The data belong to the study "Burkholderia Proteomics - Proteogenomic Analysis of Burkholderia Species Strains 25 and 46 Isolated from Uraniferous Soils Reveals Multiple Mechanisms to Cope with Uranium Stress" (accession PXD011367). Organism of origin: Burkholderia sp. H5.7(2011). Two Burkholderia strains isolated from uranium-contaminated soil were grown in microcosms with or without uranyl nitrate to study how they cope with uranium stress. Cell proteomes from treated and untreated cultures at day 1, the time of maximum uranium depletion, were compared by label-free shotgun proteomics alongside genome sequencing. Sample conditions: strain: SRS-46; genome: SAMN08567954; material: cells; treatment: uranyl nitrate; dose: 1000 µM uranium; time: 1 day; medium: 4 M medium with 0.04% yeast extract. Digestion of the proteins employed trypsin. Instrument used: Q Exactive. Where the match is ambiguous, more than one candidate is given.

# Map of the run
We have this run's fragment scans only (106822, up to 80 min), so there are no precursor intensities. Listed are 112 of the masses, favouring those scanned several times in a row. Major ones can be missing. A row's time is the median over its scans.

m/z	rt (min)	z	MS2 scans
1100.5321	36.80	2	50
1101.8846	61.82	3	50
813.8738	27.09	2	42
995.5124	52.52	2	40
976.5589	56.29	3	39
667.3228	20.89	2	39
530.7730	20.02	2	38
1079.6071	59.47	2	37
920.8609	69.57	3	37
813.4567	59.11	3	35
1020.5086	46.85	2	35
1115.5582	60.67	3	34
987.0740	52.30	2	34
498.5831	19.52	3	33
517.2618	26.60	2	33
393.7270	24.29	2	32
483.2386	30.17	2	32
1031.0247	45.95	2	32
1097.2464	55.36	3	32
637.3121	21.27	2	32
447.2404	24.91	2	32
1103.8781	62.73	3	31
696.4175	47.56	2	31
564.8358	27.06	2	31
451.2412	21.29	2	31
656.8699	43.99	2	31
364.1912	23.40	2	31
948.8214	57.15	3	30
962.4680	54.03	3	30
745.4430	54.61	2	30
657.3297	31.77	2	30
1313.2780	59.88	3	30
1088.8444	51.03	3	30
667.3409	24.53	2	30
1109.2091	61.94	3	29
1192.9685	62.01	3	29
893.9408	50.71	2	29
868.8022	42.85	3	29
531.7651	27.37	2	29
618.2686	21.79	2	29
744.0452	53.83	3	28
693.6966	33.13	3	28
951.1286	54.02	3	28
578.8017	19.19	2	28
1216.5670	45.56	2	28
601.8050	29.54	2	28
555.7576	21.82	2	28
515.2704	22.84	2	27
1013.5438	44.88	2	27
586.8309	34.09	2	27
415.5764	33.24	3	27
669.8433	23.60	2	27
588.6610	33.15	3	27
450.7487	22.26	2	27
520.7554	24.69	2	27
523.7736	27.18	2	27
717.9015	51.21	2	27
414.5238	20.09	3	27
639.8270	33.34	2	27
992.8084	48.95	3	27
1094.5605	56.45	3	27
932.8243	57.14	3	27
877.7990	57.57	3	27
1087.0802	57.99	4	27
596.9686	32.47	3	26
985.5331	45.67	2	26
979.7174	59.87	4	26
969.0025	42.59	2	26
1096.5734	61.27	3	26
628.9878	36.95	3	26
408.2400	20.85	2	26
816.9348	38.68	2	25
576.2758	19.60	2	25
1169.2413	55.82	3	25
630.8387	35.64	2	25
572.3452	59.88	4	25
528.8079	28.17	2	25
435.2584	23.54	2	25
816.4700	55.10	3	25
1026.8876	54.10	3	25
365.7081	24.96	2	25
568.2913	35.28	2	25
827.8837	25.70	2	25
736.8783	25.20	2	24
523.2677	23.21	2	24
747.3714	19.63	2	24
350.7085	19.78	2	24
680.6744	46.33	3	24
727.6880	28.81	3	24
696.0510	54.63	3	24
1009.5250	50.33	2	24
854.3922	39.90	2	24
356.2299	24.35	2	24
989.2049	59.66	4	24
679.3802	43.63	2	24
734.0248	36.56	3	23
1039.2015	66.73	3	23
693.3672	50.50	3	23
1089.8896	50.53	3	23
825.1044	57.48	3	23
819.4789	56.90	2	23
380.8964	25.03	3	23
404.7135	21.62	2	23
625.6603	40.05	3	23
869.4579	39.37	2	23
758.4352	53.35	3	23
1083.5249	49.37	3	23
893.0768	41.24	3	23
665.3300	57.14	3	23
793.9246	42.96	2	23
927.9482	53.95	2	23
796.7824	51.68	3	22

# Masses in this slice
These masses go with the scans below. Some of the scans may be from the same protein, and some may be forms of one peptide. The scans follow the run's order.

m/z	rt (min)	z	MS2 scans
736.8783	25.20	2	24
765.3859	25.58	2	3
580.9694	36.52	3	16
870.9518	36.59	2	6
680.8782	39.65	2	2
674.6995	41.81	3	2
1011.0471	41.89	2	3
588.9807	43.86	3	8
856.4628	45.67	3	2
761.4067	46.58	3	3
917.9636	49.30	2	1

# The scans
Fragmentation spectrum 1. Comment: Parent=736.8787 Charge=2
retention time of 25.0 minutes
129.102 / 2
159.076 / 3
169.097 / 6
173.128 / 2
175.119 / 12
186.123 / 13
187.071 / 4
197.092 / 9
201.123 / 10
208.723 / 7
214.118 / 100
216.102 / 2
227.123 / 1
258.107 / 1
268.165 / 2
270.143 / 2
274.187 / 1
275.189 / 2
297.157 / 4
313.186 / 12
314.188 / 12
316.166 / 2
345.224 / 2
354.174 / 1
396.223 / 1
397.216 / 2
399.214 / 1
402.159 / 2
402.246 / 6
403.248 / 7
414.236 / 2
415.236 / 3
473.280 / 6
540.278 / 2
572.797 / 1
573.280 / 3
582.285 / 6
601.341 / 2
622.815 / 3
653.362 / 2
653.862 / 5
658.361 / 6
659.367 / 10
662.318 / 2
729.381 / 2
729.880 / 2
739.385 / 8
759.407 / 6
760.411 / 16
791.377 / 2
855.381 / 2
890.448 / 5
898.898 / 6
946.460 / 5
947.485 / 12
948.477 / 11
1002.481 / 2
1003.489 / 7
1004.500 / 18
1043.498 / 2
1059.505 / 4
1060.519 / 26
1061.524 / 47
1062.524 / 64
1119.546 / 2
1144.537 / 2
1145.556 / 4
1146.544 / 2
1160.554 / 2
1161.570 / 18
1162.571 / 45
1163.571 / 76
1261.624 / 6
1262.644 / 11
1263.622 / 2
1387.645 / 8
Best match: VNVTGGGETGQAGAVR (very high, 99%)
Assigned peaks: 175.119 (y1), 274.187 (y2), 345.224 (y3), 402.246 (y4), 473.280 (y5), 601.341 (y6), 658.361 (y7), 759.407 (y8), 1002.481 (y11), 1059.505 (y12), 1160.554 (y13), 214.118 (b2), 313.186 (b3), 414.236 (b4), 197.092 (b2-NH3), 396.223 (b4-H2O), 855.381 (b10-NH3), 186.123 (a2)

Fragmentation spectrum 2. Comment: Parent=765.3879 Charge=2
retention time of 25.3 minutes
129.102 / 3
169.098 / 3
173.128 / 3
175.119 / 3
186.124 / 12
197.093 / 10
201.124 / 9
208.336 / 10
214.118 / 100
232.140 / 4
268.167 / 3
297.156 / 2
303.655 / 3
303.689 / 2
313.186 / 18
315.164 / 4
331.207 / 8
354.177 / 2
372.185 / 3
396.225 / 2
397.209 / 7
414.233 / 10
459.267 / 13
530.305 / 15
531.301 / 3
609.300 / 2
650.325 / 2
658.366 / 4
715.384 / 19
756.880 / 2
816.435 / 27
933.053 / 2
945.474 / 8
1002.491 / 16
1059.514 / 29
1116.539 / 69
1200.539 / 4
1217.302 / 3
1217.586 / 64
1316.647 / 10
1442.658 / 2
Best match: unassigned

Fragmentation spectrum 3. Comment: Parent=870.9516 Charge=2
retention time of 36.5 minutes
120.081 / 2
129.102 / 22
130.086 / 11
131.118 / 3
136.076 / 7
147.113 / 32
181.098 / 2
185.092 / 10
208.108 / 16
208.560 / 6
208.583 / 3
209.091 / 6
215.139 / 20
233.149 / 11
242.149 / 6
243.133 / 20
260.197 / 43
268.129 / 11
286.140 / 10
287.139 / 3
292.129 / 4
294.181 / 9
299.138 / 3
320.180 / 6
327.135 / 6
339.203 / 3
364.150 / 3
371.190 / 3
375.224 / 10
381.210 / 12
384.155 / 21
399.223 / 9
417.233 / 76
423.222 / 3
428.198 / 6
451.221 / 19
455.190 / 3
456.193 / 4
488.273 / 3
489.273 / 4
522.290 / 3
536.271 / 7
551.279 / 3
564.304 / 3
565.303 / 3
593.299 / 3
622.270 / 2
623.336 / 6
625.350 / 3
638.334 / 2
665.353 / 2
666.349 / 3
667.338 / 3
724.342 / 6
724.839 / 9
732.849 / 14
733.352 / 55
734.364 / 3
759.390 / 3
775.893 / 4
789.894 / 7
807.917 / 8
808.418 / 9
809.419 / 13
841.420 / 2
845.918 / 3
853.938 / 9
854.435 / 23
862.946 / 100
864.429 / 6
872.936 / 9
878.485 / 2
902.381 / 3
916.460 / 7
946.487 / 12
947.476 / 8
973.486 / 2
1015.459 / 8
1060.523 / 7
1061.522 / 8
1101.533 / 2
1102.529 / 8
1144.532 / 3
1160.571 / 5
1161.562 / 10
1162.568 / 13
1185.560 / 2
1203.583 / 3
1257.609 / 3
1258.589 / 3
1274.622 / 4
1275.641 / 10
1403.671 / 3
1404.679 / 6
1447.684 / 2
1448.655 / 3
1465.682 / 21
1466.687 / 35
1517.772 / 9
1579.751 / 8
Best match: QPLELTNHGQTFDIK (very high, 99%)
Assigned peaks: 147.113 (y1), 260.197 (y2), 375.224 (y3), 522.290 (y4), 623.336 (y5), 808.418 (y7), 1160.571 (y10), 339.203 (b3), 129.102 (y1-H2O), 130.086 (y1-NH3), 734.364 (y6-NH3), 208.108 (b2-H2O), 209.091 (b2-NH3), 451.221 (b4-NH3), 564.304 (b5-NH3), 665.353 (b6-NH3), 916.460 (b8-NH3), 1101.533 (b10-NH3), 364.150 (internal TFD), 120.081 (immonium F)

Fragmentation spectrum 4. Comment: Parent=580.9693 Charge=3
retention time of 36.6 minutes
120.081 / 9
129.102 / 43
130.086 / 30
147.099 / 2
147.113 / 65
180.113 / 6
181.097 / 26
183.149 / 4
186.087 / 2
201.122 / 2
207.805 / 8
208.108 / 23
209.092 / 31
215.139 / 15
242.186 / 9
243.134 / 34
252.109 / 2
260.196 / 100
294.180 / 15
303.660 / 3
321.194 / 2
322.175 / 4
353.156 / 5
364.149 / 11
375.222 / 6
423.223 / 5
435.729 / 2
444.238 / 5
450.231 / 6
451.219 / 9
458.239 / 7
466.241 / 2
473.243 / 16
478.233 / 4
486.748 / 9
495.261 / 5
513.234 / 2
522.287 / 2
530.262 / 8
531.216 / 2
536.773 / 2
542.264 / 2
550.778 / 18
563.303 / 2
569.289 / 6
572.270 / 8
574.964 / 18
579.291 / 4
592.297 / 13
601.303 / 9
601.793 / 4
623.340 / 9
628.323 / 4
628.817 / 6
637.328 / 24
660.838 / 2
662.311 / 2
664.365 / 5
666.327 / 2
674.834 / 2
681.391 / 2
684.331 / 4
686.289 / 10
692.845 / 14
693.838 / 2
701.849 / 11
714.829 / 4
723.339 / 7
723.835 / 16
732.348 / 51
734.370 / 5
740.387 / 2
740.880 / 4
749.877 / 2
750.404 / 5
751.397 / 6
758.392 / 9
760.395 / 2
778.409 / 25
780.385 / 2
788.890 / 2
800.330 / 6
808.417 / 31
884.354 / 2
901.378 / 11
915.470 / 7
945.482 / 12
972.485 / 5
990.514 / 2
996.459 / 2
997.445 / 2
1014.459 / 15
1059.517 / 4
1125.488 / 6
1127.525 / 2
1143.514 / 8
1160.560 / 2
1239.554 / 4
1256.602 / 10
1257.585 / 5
Same neutral mass as scan 3, in a different charge state and at about the same time. Shared peaks include scan 3's y1, y2, y3, y4, y5, y7 and y10.
Best match: QPLELTNHGQTFDIK (very high, 99%)
Assigned peaks: 147.113 (y1), 260.196 (y2), 375.222 (y3), 522.287 (y4), 623.340 (y5), 751.397 (y6), 808.417 (y7), 945.482 (y8), 473.243 (y8 2+), 1059.517 (y9), 530.262 (y9 2+), 1160.560 (y10), 637.328 (y11 2+), 701.849 (y12 2+), 758.392 (y13 2+), 129.102 (y1-H2O), 130.086 (y1-NH3), 242.186 (y2-H2O), 303.660 (y5-NH3 2+), 734.370 (y6-NH3), 572.270 (y10-NH3 2+), 628.323 (y11-H2O 2+), 628.817 (y11-NH3 2+), 692.845 (y12-H2O 2+), 749.877 (y13-NH3 2+), 208.108 (b2-H2O), 209.092 (b2-NH3), 321.194 (b3-H2O), 322.175 (b3-NH3), 450.231 (b4-H2O), 451.219 (b4-NH3), 664.365 (b6-H2O), 778.409 (b7-H2O), 915.470 (b8-H2O), 458.239 (b8-H2O 2+), 972.485 (b9-H2O), 486.748 (b9-H2O 2+), 550.778 (b10-H2O 2+), 601.303 (b11-H2O 2+), 601.793 (b11-NH3 2+), 674.834 (b12-H2O 2+), 732.348 (b13-H2O 2+), 788.890 (b14-H2O 2+), 574.964 (prec-H2O 3+), 186.087 (internal GQ), 215.139 (internal LT), 243.134 (internal LE), 252.109 (internal NH), 353.156 (internal TNH), 364.149 (internal TFD), 466.241 (internal LTNH), 120.081 (immonium F)

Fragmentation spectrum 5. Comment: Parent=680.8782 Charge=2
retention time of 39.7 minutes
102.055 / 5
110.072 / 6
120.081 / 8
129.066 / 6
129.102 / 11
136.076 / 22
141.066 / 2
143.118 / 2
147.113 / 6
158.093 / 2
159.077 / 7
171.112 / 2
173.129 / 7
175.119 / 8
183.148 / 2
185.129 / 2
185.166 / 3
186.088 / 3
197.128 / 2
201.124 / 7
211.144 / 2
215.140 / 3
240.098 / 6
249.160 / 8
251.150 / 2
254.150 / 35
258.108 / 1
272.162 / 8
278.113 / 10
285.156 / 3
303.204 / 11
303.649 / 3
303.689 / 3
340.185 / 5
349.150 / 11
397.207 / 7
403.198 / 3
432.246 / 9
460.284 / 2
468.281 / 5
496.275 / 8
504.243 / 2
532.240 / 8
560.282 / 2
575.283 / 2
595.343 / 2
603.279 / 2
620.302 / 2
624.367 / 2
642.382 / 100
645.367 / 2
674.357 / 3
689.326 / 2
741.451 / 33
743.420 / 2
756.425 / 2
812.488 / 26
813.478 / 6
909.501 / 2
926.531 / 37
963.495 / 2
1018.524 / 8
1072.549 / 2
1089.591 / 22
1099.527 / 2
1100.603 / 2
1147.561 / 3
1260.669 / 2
Best match: ASIYNAVPLEGVK (very high, 99%)
Assigned peaks: 147.113 (y1), 303.204 (y3), 432.246 (y4), 642.382 (y6), 741.451 (y7), 812.488 (y8), 926.531 (y9), 1089.591 (y10), 159.077 (b2), 272.162 (b3), 620.302 (b6), 129.102 (y1-H2O), 624.367 (y6-H2O), 909.501 (y9-NH3), 141.066 (b2-H2O), 254.150 (b3-H2O), 532.240 (b5-NH3), 603.279 (b6-NH3), 143.118 (internal AV-CO), 158.093 (internal NA-CO), 171.112 (internal AV), 173.129 (internal SI-CO), 183.148 (internal PL-CO), 186.088 (internal NA), 197.128 (internal VP), 201.124 (internal SI), 211.144 (internal PL), 278.113 (internal YN), 285.156 (internal NAV), 340.185 (internal PLE), 349.150 (internal YNA), 397.207 (internal PLEG), 496.275 (internal PLEGV), 102.055 (immonium E), 136.076 (immonium Y)

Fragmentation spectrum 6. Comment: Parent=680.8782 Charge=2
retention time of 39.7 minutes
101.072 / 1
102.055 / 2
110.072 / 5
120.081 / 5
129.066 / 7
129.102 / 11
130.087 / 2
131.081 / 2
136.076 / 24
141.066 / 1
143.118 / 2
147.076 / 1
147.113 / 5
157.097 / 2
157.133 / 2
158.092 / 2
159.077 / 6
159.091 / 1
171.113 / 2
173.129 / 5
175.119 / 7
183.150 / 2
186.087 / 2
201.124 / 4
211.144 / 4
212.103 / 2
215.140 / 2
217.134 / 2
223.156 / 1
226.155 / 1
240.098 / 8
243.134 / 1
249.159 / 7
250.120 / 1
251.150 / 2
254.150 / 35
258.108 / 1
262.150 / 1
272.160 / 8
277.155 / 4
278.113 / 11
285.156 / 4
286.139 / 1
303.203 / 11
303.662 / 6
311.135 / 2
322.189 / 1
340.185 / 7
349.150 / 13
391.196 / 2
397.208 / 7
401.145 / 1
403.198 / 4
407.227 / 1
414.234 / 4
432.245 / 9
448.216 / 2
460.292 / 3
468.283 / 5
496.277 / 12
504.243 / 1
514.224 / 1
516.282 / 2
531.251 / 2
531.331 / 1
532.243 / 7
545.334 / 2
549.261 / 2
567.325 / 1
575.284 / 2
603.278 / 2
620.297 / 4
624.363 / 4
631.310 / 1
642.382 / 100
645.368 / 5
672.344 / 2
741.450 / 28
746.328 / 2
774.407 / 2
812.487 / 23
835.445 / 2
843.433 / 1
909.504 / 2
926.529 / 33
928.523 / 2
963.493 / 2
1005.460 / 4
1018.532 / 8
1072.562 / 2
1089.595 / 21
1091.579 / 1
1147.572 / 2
Same precursor as scan 5 and at about the same time. The peaks in common include scan 5's y1, y3, y4, y6, y7, y8, y9 and y10.
Best match: ASIYNAVPLEGVK (very high, 99%)
Assigned peaks: 147.113 (y1), 303.203 (y3), 432.245 (y4), 545.334 (y5), 642.382 (y6), 741.450 (y7), 812.487 (y8), 926.529 (y9), 1089.595 (y10), 159.077 (b2), 272.160 (b3), 549.261 (b5), 620.297 (b6), 129.102 (y1-H2O), 130.087 (y1-NH3), 414.234 (y4-H2O), 909.504 (y9-NH3), 1072.562 (y10-NH3), 141.066 (b2-H2O), 254.150 (b3-H2O), 531.251 (b5-H2O), 532.243 (b5-NH3), 603.278 (b6-NH3), 131.081 (a2), 143.118 (internal AV-CO), 157.097 (internal GV), 158.092 (internal NA-CO), 171.113 (internal AV), 173.129 (internal SI-CO), 183.150 (internal PL-CO), 186.087 (internal NA), 201.124 (internal SI), 211.144 (internal PL), 215.140 (internal LE-CO), 243.134 (internal LE), 249.159 (internal IY-CO), 250.120 (internal YN-CO), 277.155 (internal IY), 278.113 (internal YN), 285.156 (internal NAV), 286.139 (internal EGV), 340.185 (internal PLE), 349.150 (internal YNA), 391.196 (internal IYN), 397.208 (internal PLEG), 448.216 (internal YNAV), 496.277 (internal PLEGV), 102.055 (immonium E), 136.076 (immonium Y)

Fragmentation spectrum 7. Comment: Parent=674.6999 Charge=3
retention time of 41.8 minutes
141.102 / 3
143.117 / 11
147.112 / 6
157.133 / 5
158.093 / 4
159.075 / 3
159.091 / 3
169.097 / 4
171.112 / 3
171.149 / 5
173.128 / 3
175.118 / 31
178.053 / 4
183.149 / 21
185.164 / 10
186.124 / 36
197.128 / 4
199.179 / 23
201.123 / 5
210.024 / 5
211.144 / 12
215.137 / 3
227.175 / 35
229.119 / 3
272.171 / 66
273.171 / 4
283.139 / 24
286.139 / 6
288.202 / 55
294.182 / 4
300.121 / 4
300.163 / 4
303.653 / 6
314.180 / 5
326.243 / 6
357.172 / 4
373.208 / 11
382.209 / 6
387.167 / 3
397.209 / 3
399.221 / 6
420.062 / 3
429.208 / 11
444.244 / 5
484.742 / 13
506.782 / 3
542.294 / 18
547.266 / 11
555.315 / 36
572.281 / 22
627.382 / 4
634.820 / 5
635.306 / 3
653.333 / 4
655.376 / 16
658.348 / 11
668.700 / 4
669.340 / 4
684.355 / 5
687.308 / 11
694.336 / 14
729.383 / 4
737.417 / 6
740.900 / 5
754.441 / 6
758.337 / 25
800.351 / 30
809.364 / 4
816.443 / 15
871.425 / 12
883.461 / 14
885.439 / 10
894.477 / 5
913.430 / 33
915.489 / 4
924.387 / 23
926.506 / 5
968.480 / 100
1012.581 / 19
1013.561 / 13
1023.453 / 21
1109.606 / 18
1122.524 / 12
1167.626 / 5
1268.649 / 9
Best match: AGKGDIIVN[Deamidated]GKPIADYFSR (high, 95%)
Assigned peaks: 175.118 (y1), 572.281 (y4), 687.308 (y5), 758.337 (y6), 871.425 (y7), 968.480 (y8), 484.742 (y8 2+), 1268.649 (y11), 634.820 (y11 2+), 684.355 (y12 2+), 740.900 (y13 2+), 883.461 (y16 2+), 314.180 (b4), 429.208 (b5), 542.294 (b6), 655.376 (b7), 754.441 (b8), 926.506 (b10), 158.093 (y1-NH3), 737.417 (b8-NH3), 915.489 (b18-H2O 2+), 627.382 (a7), 668.700 (prec-H2O 3+), 286.139 (internal GDI), 326.243 (internal IIV), 397.209 (internal PIAD), 399.221 (internal GDII)

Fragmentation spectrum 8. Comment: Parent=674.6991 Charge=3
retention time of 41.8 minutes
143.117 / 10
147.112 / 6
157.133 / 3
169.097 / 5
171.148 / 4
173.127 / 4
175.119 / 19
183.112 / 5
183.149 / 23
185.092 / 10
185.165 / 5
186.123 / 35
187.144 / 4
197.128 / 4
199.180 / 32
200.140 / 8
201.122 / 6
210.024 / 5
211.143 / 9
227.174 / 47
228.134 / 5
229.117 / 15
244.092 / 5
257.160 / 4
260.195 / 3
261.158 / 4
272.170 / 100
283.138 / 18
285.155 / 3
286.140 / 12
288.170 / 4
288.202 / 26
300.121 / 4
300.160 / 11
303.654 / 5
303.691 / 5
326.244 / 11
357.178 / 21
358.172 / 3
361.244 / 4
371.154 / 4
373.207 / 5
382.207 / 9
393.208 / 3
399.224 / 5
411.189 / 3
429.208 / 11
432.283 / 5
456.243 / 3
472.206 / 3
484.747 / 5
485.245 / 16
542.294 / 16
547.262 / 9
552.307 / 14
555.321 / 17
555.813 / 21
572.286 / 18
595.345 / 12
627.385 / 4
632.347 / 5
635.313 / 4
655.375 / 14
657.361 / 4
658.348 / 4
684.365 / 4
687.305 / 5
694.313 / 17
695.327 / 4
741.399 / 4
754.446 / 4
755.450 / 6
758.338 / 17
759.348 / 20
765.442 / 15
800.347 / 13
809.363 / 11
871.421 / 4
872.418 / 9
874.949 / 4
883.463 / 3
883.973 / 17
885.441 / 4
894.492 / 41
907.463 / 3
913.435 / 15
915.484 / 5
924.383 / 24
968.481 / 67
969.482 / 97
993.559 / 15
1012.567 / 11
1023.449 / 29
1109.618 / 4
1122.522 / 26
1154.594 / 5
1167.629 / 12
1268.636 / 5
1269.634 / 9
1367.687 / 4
The same precursor as scan 7 and at about the same time. Shared peaks include scan 7's y5, y6, y7, y8, y8 2+, y11, y12 2+ and y16 2+.
Best match: AGKGDIIVN[Deamidated]GKPIADYFSR (moderate, 80%)
Assigned peaks: 175.119 (y1), 572.286 (y4), 687.305 (y5), 758.338 (y6), 871.421 (y7), 968.481 (y8), 484.747 (y8 2+), 1268.636 (y11), 1367.687 (y12), 684.365 (y12 2+), 883.463 (y16 2+), 257.160 (b3), 429.208 (b5), 542.294 (b6), 655.375 (b7), 754.446 (b8), 874.949 (y16-NH3 2+), 915.484 (b18-H2O 2+), 627.385 (a7)

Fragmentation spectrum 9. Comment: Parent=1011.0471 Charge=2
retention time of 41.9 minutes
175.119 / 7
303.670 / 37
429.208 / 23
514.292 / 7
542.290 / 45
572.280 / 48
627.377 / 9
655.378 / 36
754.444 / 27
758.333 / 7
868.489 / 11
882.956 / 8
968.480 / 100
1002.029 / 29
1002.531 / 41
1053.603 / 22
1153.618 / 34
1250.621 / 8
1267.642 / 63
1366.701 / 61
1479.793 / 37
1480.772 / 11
Relative to scan 7, this peptide measures about 1.00 Da lighter. The peaks in common include that scan's b5, b6, b7, b8, y1, y4 and y8. Shifted by that mass, divided by the ion's charge: scan 7's y11 to 1267.642, y16 2+ to 882.956.
Best match: AGKGDIIVNGKPIADYFSR (very high, 99%)
Assigned peaks: 175.119 (y1), 572.280 (y4), 968.480 (y8), 1267.642 (y11), 1366.701 (y12), 1479.793 (y13), 882.956 (y16 2+), 429.208 (b5), 542.290 (b6), 655.378 (b7), 754.444 (b8), 868.489 (b9), 1053.603 (b11), 1250.621 (y11-NH3), 627.377 (a7), 1002.029 (prec-H2O 2+), 1002.531 (prec-NH3 2+)

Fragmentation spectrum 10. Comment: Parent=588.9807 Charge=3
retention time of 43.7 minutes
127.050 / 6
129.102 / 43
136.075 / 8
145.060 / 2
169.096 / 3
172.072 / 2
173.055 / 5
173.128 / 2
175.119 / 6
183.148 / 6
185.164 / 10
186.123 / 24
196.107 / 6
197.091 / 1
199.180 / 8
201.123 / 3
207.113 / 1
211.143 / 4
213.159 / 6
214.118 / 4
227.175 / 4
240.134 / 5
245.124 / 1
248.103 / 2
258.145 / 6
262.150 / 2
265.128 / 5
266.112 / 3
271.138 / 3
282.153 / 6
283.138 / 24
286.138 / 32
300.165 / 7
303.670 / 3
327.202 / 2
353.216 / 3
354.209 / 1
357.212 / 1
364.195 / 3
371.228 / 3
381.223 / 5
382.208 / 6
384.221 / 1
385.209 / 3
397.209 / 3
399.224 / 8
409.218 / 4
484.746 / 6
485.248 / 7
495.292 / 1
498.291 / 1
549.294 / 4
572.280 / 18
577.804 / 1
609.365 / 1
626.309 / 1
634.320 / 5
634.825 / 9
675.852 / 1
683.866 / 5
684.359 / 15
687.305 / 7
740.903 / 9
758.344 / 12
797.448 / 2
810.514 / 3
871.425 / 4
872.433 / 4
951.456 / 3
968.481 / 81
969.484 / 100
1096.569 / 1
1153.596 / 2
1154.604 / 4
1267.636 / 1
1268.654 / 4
Compared with scan 9, this peptide measures about 256.16 Da lighter. The peaks in common include scan 9's y1, y4, y8 and y11. Moved by the same mass: that scan's b6 to 286.138 (b3 here), b7 to 399.224 (b4 here), b8 to 498.291 (b5 here), b11 to 797.448 (b8 here).
Best match: GDIIVNGKPIADYFSR (very high, 99%)
Assigned peaks: 175.119 (y1), 262.150 (y2), 409.218 (y3), 572.280 (y4), 687.305 (y5), 758.344 (y6), 871.425 (y7), 968.481 (y8), 484.746 (y8 2+), 1096.569 (y9), 1153.596 (y10), 1267.636 (y11), 634.320 (y11 2+), 173.055 (b2), 286.138 (b3), 399.224 (b4), 498.291 (b5), 797.448 (b8), 245.124 (y2-NH3), 196.107 (y3-H2O 2+), 951.456 (y8-NH3), 495.292 (b10-H2O 2+), 145.060 (a2), 258.145 (a3), 371.228 (a4), 271.138 (internal VNG), 300.165 (internal NGK), 327.202 (internal IVN), 384.221 (internal IVNG), 397.209 (internal PIAD), 136.075 (immonium Y), 872.433 (y7 M+1)

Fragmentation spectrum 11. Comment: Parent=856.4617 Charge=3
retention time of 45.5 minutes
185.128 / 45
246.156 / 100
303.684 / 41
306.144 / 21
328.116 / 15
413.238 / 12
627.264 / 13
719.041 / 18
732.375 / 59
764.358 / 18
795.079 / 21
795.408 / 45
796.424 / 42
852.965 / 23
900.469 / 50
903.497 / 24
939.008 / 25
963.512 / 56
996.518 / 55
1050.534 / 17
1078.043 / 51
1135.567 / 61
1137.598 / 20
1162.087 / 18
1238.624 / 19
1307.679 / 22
Best match: ALIDYDATLKPSLSSAGFVTRDAR (high, 90%)
Assigned peaks: 246.156 (y2), 732.375 (y14 2+), 796.424 (y15 2+), 852.965 (y16 2+), 903.497 (y17 2+), 939.008 (y18 2+), 996.518 (y19 2+), 1078.043 (y20 2+), 1135.567 (y21 2+), 795.079 (y22 3+), 185.128 (b2), 413.238 (b4), 795.408 (y22 3+ M+1)

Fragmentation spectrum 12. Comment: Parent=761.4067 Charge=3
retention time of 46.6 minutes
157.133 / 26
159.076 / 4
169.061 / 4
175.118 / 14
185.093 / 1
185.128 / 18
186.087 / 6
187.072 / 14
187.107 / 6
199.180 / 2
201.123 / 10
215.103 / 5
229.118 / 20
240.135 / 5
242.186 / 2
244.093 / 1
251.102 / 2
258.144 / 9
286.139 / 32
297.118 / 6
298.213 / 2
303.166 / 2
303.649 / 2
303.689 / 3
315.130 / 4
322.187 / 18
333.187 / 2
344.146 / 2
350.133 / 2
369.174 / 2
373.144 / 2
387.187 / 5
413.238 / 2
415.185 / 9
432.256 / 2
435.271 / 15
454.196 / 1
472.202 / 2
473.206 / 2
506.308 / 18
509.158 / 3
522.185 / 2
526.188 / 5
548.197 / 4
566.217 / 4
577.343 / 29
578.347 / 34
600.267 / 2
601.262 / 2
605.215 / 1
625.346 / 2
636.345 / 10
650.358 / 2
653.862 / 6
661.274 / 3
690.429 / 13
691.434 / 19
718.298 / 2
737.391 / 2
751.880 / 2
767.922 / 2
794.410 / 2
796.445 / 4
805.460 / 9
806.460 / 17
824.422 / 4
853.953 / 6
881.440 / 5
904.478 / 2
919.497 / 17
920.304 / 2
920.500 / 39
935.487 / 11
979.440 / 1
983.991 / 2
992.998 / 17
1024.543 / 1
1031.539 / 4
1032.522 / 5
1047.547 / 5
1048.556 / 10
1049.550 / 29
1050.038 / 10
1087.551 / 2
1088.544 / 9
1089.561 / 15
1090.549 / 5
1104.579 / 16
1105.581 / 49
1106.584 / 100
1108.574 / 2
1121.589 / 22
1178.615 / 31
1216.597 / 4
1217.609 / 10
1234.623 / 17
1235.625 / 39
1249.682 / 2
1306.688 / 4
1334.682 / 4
Against scan 11, this peptide measures about 285.16 Da lighter. Recurring here: that scan's b2 and b4. Moved by the same mass, divided by the ion's charge: that scan's y19 2+ to 853.953 (y16 2+ here), y21 2+ to 992.998 (y18 2+ here).
Best match: ALIDYD[Carbamidomethyl]ATLKPSLSSAGFVTR (low, 55%); ALIDYDATLK[Carbamidomethyl]PSLSSAGFVTR (very low, 10%)
Assigned peaks, assuming the first: 175.118 (y1), 650.358 (y6), 737.391 (y7), 824.422 (y8), 1024.543 (y10), 1121.589 (y11), 1249.682 (y12), 625.346 (y12 2+), 767.922 (y15 2+), 853.953 (y16 2+), 935.487 (y17 2+), 992.998 (y18 2+), 1049.550 (y19 2+), 185.128 (b2), 298.213 (b3), 413.238 (b4), 919.497 (y9-H2O), 983.991 (y18-H2O 2+), 157.133 (a2), 522.185 (internal DYD[Carbamidomethyl]A)

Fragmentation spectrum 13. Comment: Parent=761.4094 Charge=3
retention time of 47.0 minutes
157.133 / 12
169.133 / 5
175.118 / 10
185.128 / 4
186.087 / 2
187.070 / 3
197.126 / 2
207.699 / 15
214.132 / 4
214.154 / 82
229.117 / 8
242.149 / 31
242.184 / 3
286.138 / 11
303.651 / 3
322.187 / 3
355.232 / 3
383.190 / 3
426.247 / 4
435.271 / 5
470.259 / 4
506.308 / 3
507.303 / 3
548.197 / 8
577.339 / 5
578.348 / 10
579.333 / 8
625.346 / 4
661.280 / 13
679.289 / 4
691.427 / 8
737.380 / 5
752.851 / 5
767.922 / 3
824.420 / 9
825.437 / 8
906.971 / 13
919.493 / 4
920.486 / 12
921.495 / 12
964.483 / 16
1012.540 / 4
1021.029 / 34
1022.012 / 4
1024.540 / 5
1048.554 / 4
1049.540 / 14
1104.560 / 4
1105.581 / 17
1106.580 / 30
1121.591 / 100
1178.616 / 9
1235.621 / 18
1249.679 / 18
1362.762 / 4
Best match: [Carbamidomethyl]-ALIDYDATLKPSLSSAGFVTR (moderate, 65%)
Assigned peaks: 175.118 (y1), 737.380 (y7), 824.420 (y8), 1024.540 (y10), 1121.591 (y11), 1249.679 (y12), 625.346 (y12 2+), 1362.762 (y13), 767.922 (y15 2+), 825.437 (y16 2+), 906.971 (y17 2+), 964.483 (y18 2+), 1021.029 (y19 2+), 242.149 (b2), 355.232 (b3), 470.259 (b4), 919.493 (y9-H2O), 920.486 (y9-NH3), 1104.560 (y11-NH3), 214.154 (a2), 187.070 (internal DA), 229.117 (internal ID), 242.184 (internal LK), 921.495 (y9-NH3 M+1)

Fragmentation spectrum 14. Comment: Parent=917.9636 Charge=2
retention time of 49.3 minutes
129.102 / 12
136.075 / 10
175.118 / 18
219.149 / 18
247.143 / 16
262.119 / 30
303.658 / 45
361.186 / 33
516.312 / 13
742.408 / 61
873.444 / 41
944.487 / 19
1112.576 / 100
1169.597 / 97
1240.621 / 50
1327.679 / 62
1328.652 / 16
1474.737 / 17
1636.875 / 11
Best match: VFNFSAGPAAMPEEVLR (very high, 99%)
Assigned peaks: 175.118 (y1), 516.312 (y4), 742.408 (y6), 873.444 (y7), 944.487 (y8), 1112.576 (y10), 1169.597 (y11), 1240.621 (y12), 1474.737 (y14), 247.143 (b2), 361.186 (b3), 219.149 (a2), 262.119 (internal FN)

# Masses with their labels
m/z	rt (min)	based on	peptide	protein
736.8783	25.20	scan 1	VNVTGGGETGQAGAVR	a variant or close relative of rpsI
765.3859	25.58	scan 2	no label	-
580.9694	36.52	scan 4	QPLELTNHGQTFDIK	rpsI
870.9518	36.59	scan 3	QPLELTNHGQTFDIK	rpsI
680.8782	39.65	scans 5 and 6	ASIYNAVPLEGVK	serC
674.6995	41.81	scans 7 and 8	AGKGDIIVN[Deamidated]GKPIADYFSR	rpsI
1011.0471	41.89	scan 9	AGKGDIIVNGKPIADYFSR	rpsI
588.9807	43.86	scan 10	GDIIVNGKPIADYFSR	rpsI
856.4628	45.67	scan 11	ALIDYDATLKPSLSSAGFVTRDAR	rpsI
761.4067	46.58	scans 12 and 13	[Carbamidomethyl]-ALIDYDATLKPSLSSAGFVTR (uncertain)	rpsI, if the peptide is right
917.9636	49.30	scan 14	VFNFSAGPAAMPEEVLR	serC

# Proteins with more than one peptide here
- Scans 1, 3, 4, 7, 9, 10 and 11: 5 peptides of Small ribosomal subunit protein uS9 (rpsI, A0A081UZZ0, Burkholderia cepacia) or of its close relatives. Scans 8, 12 and 13 may belong here too.
- Scans 5, 6 and 14: 2 peptides of Phosphoserine aminotransferase (serC, A0AA88Z6C5, Burkholderia cepacia). These scans cover residues 3-19 and 334-346 of its 360 residues.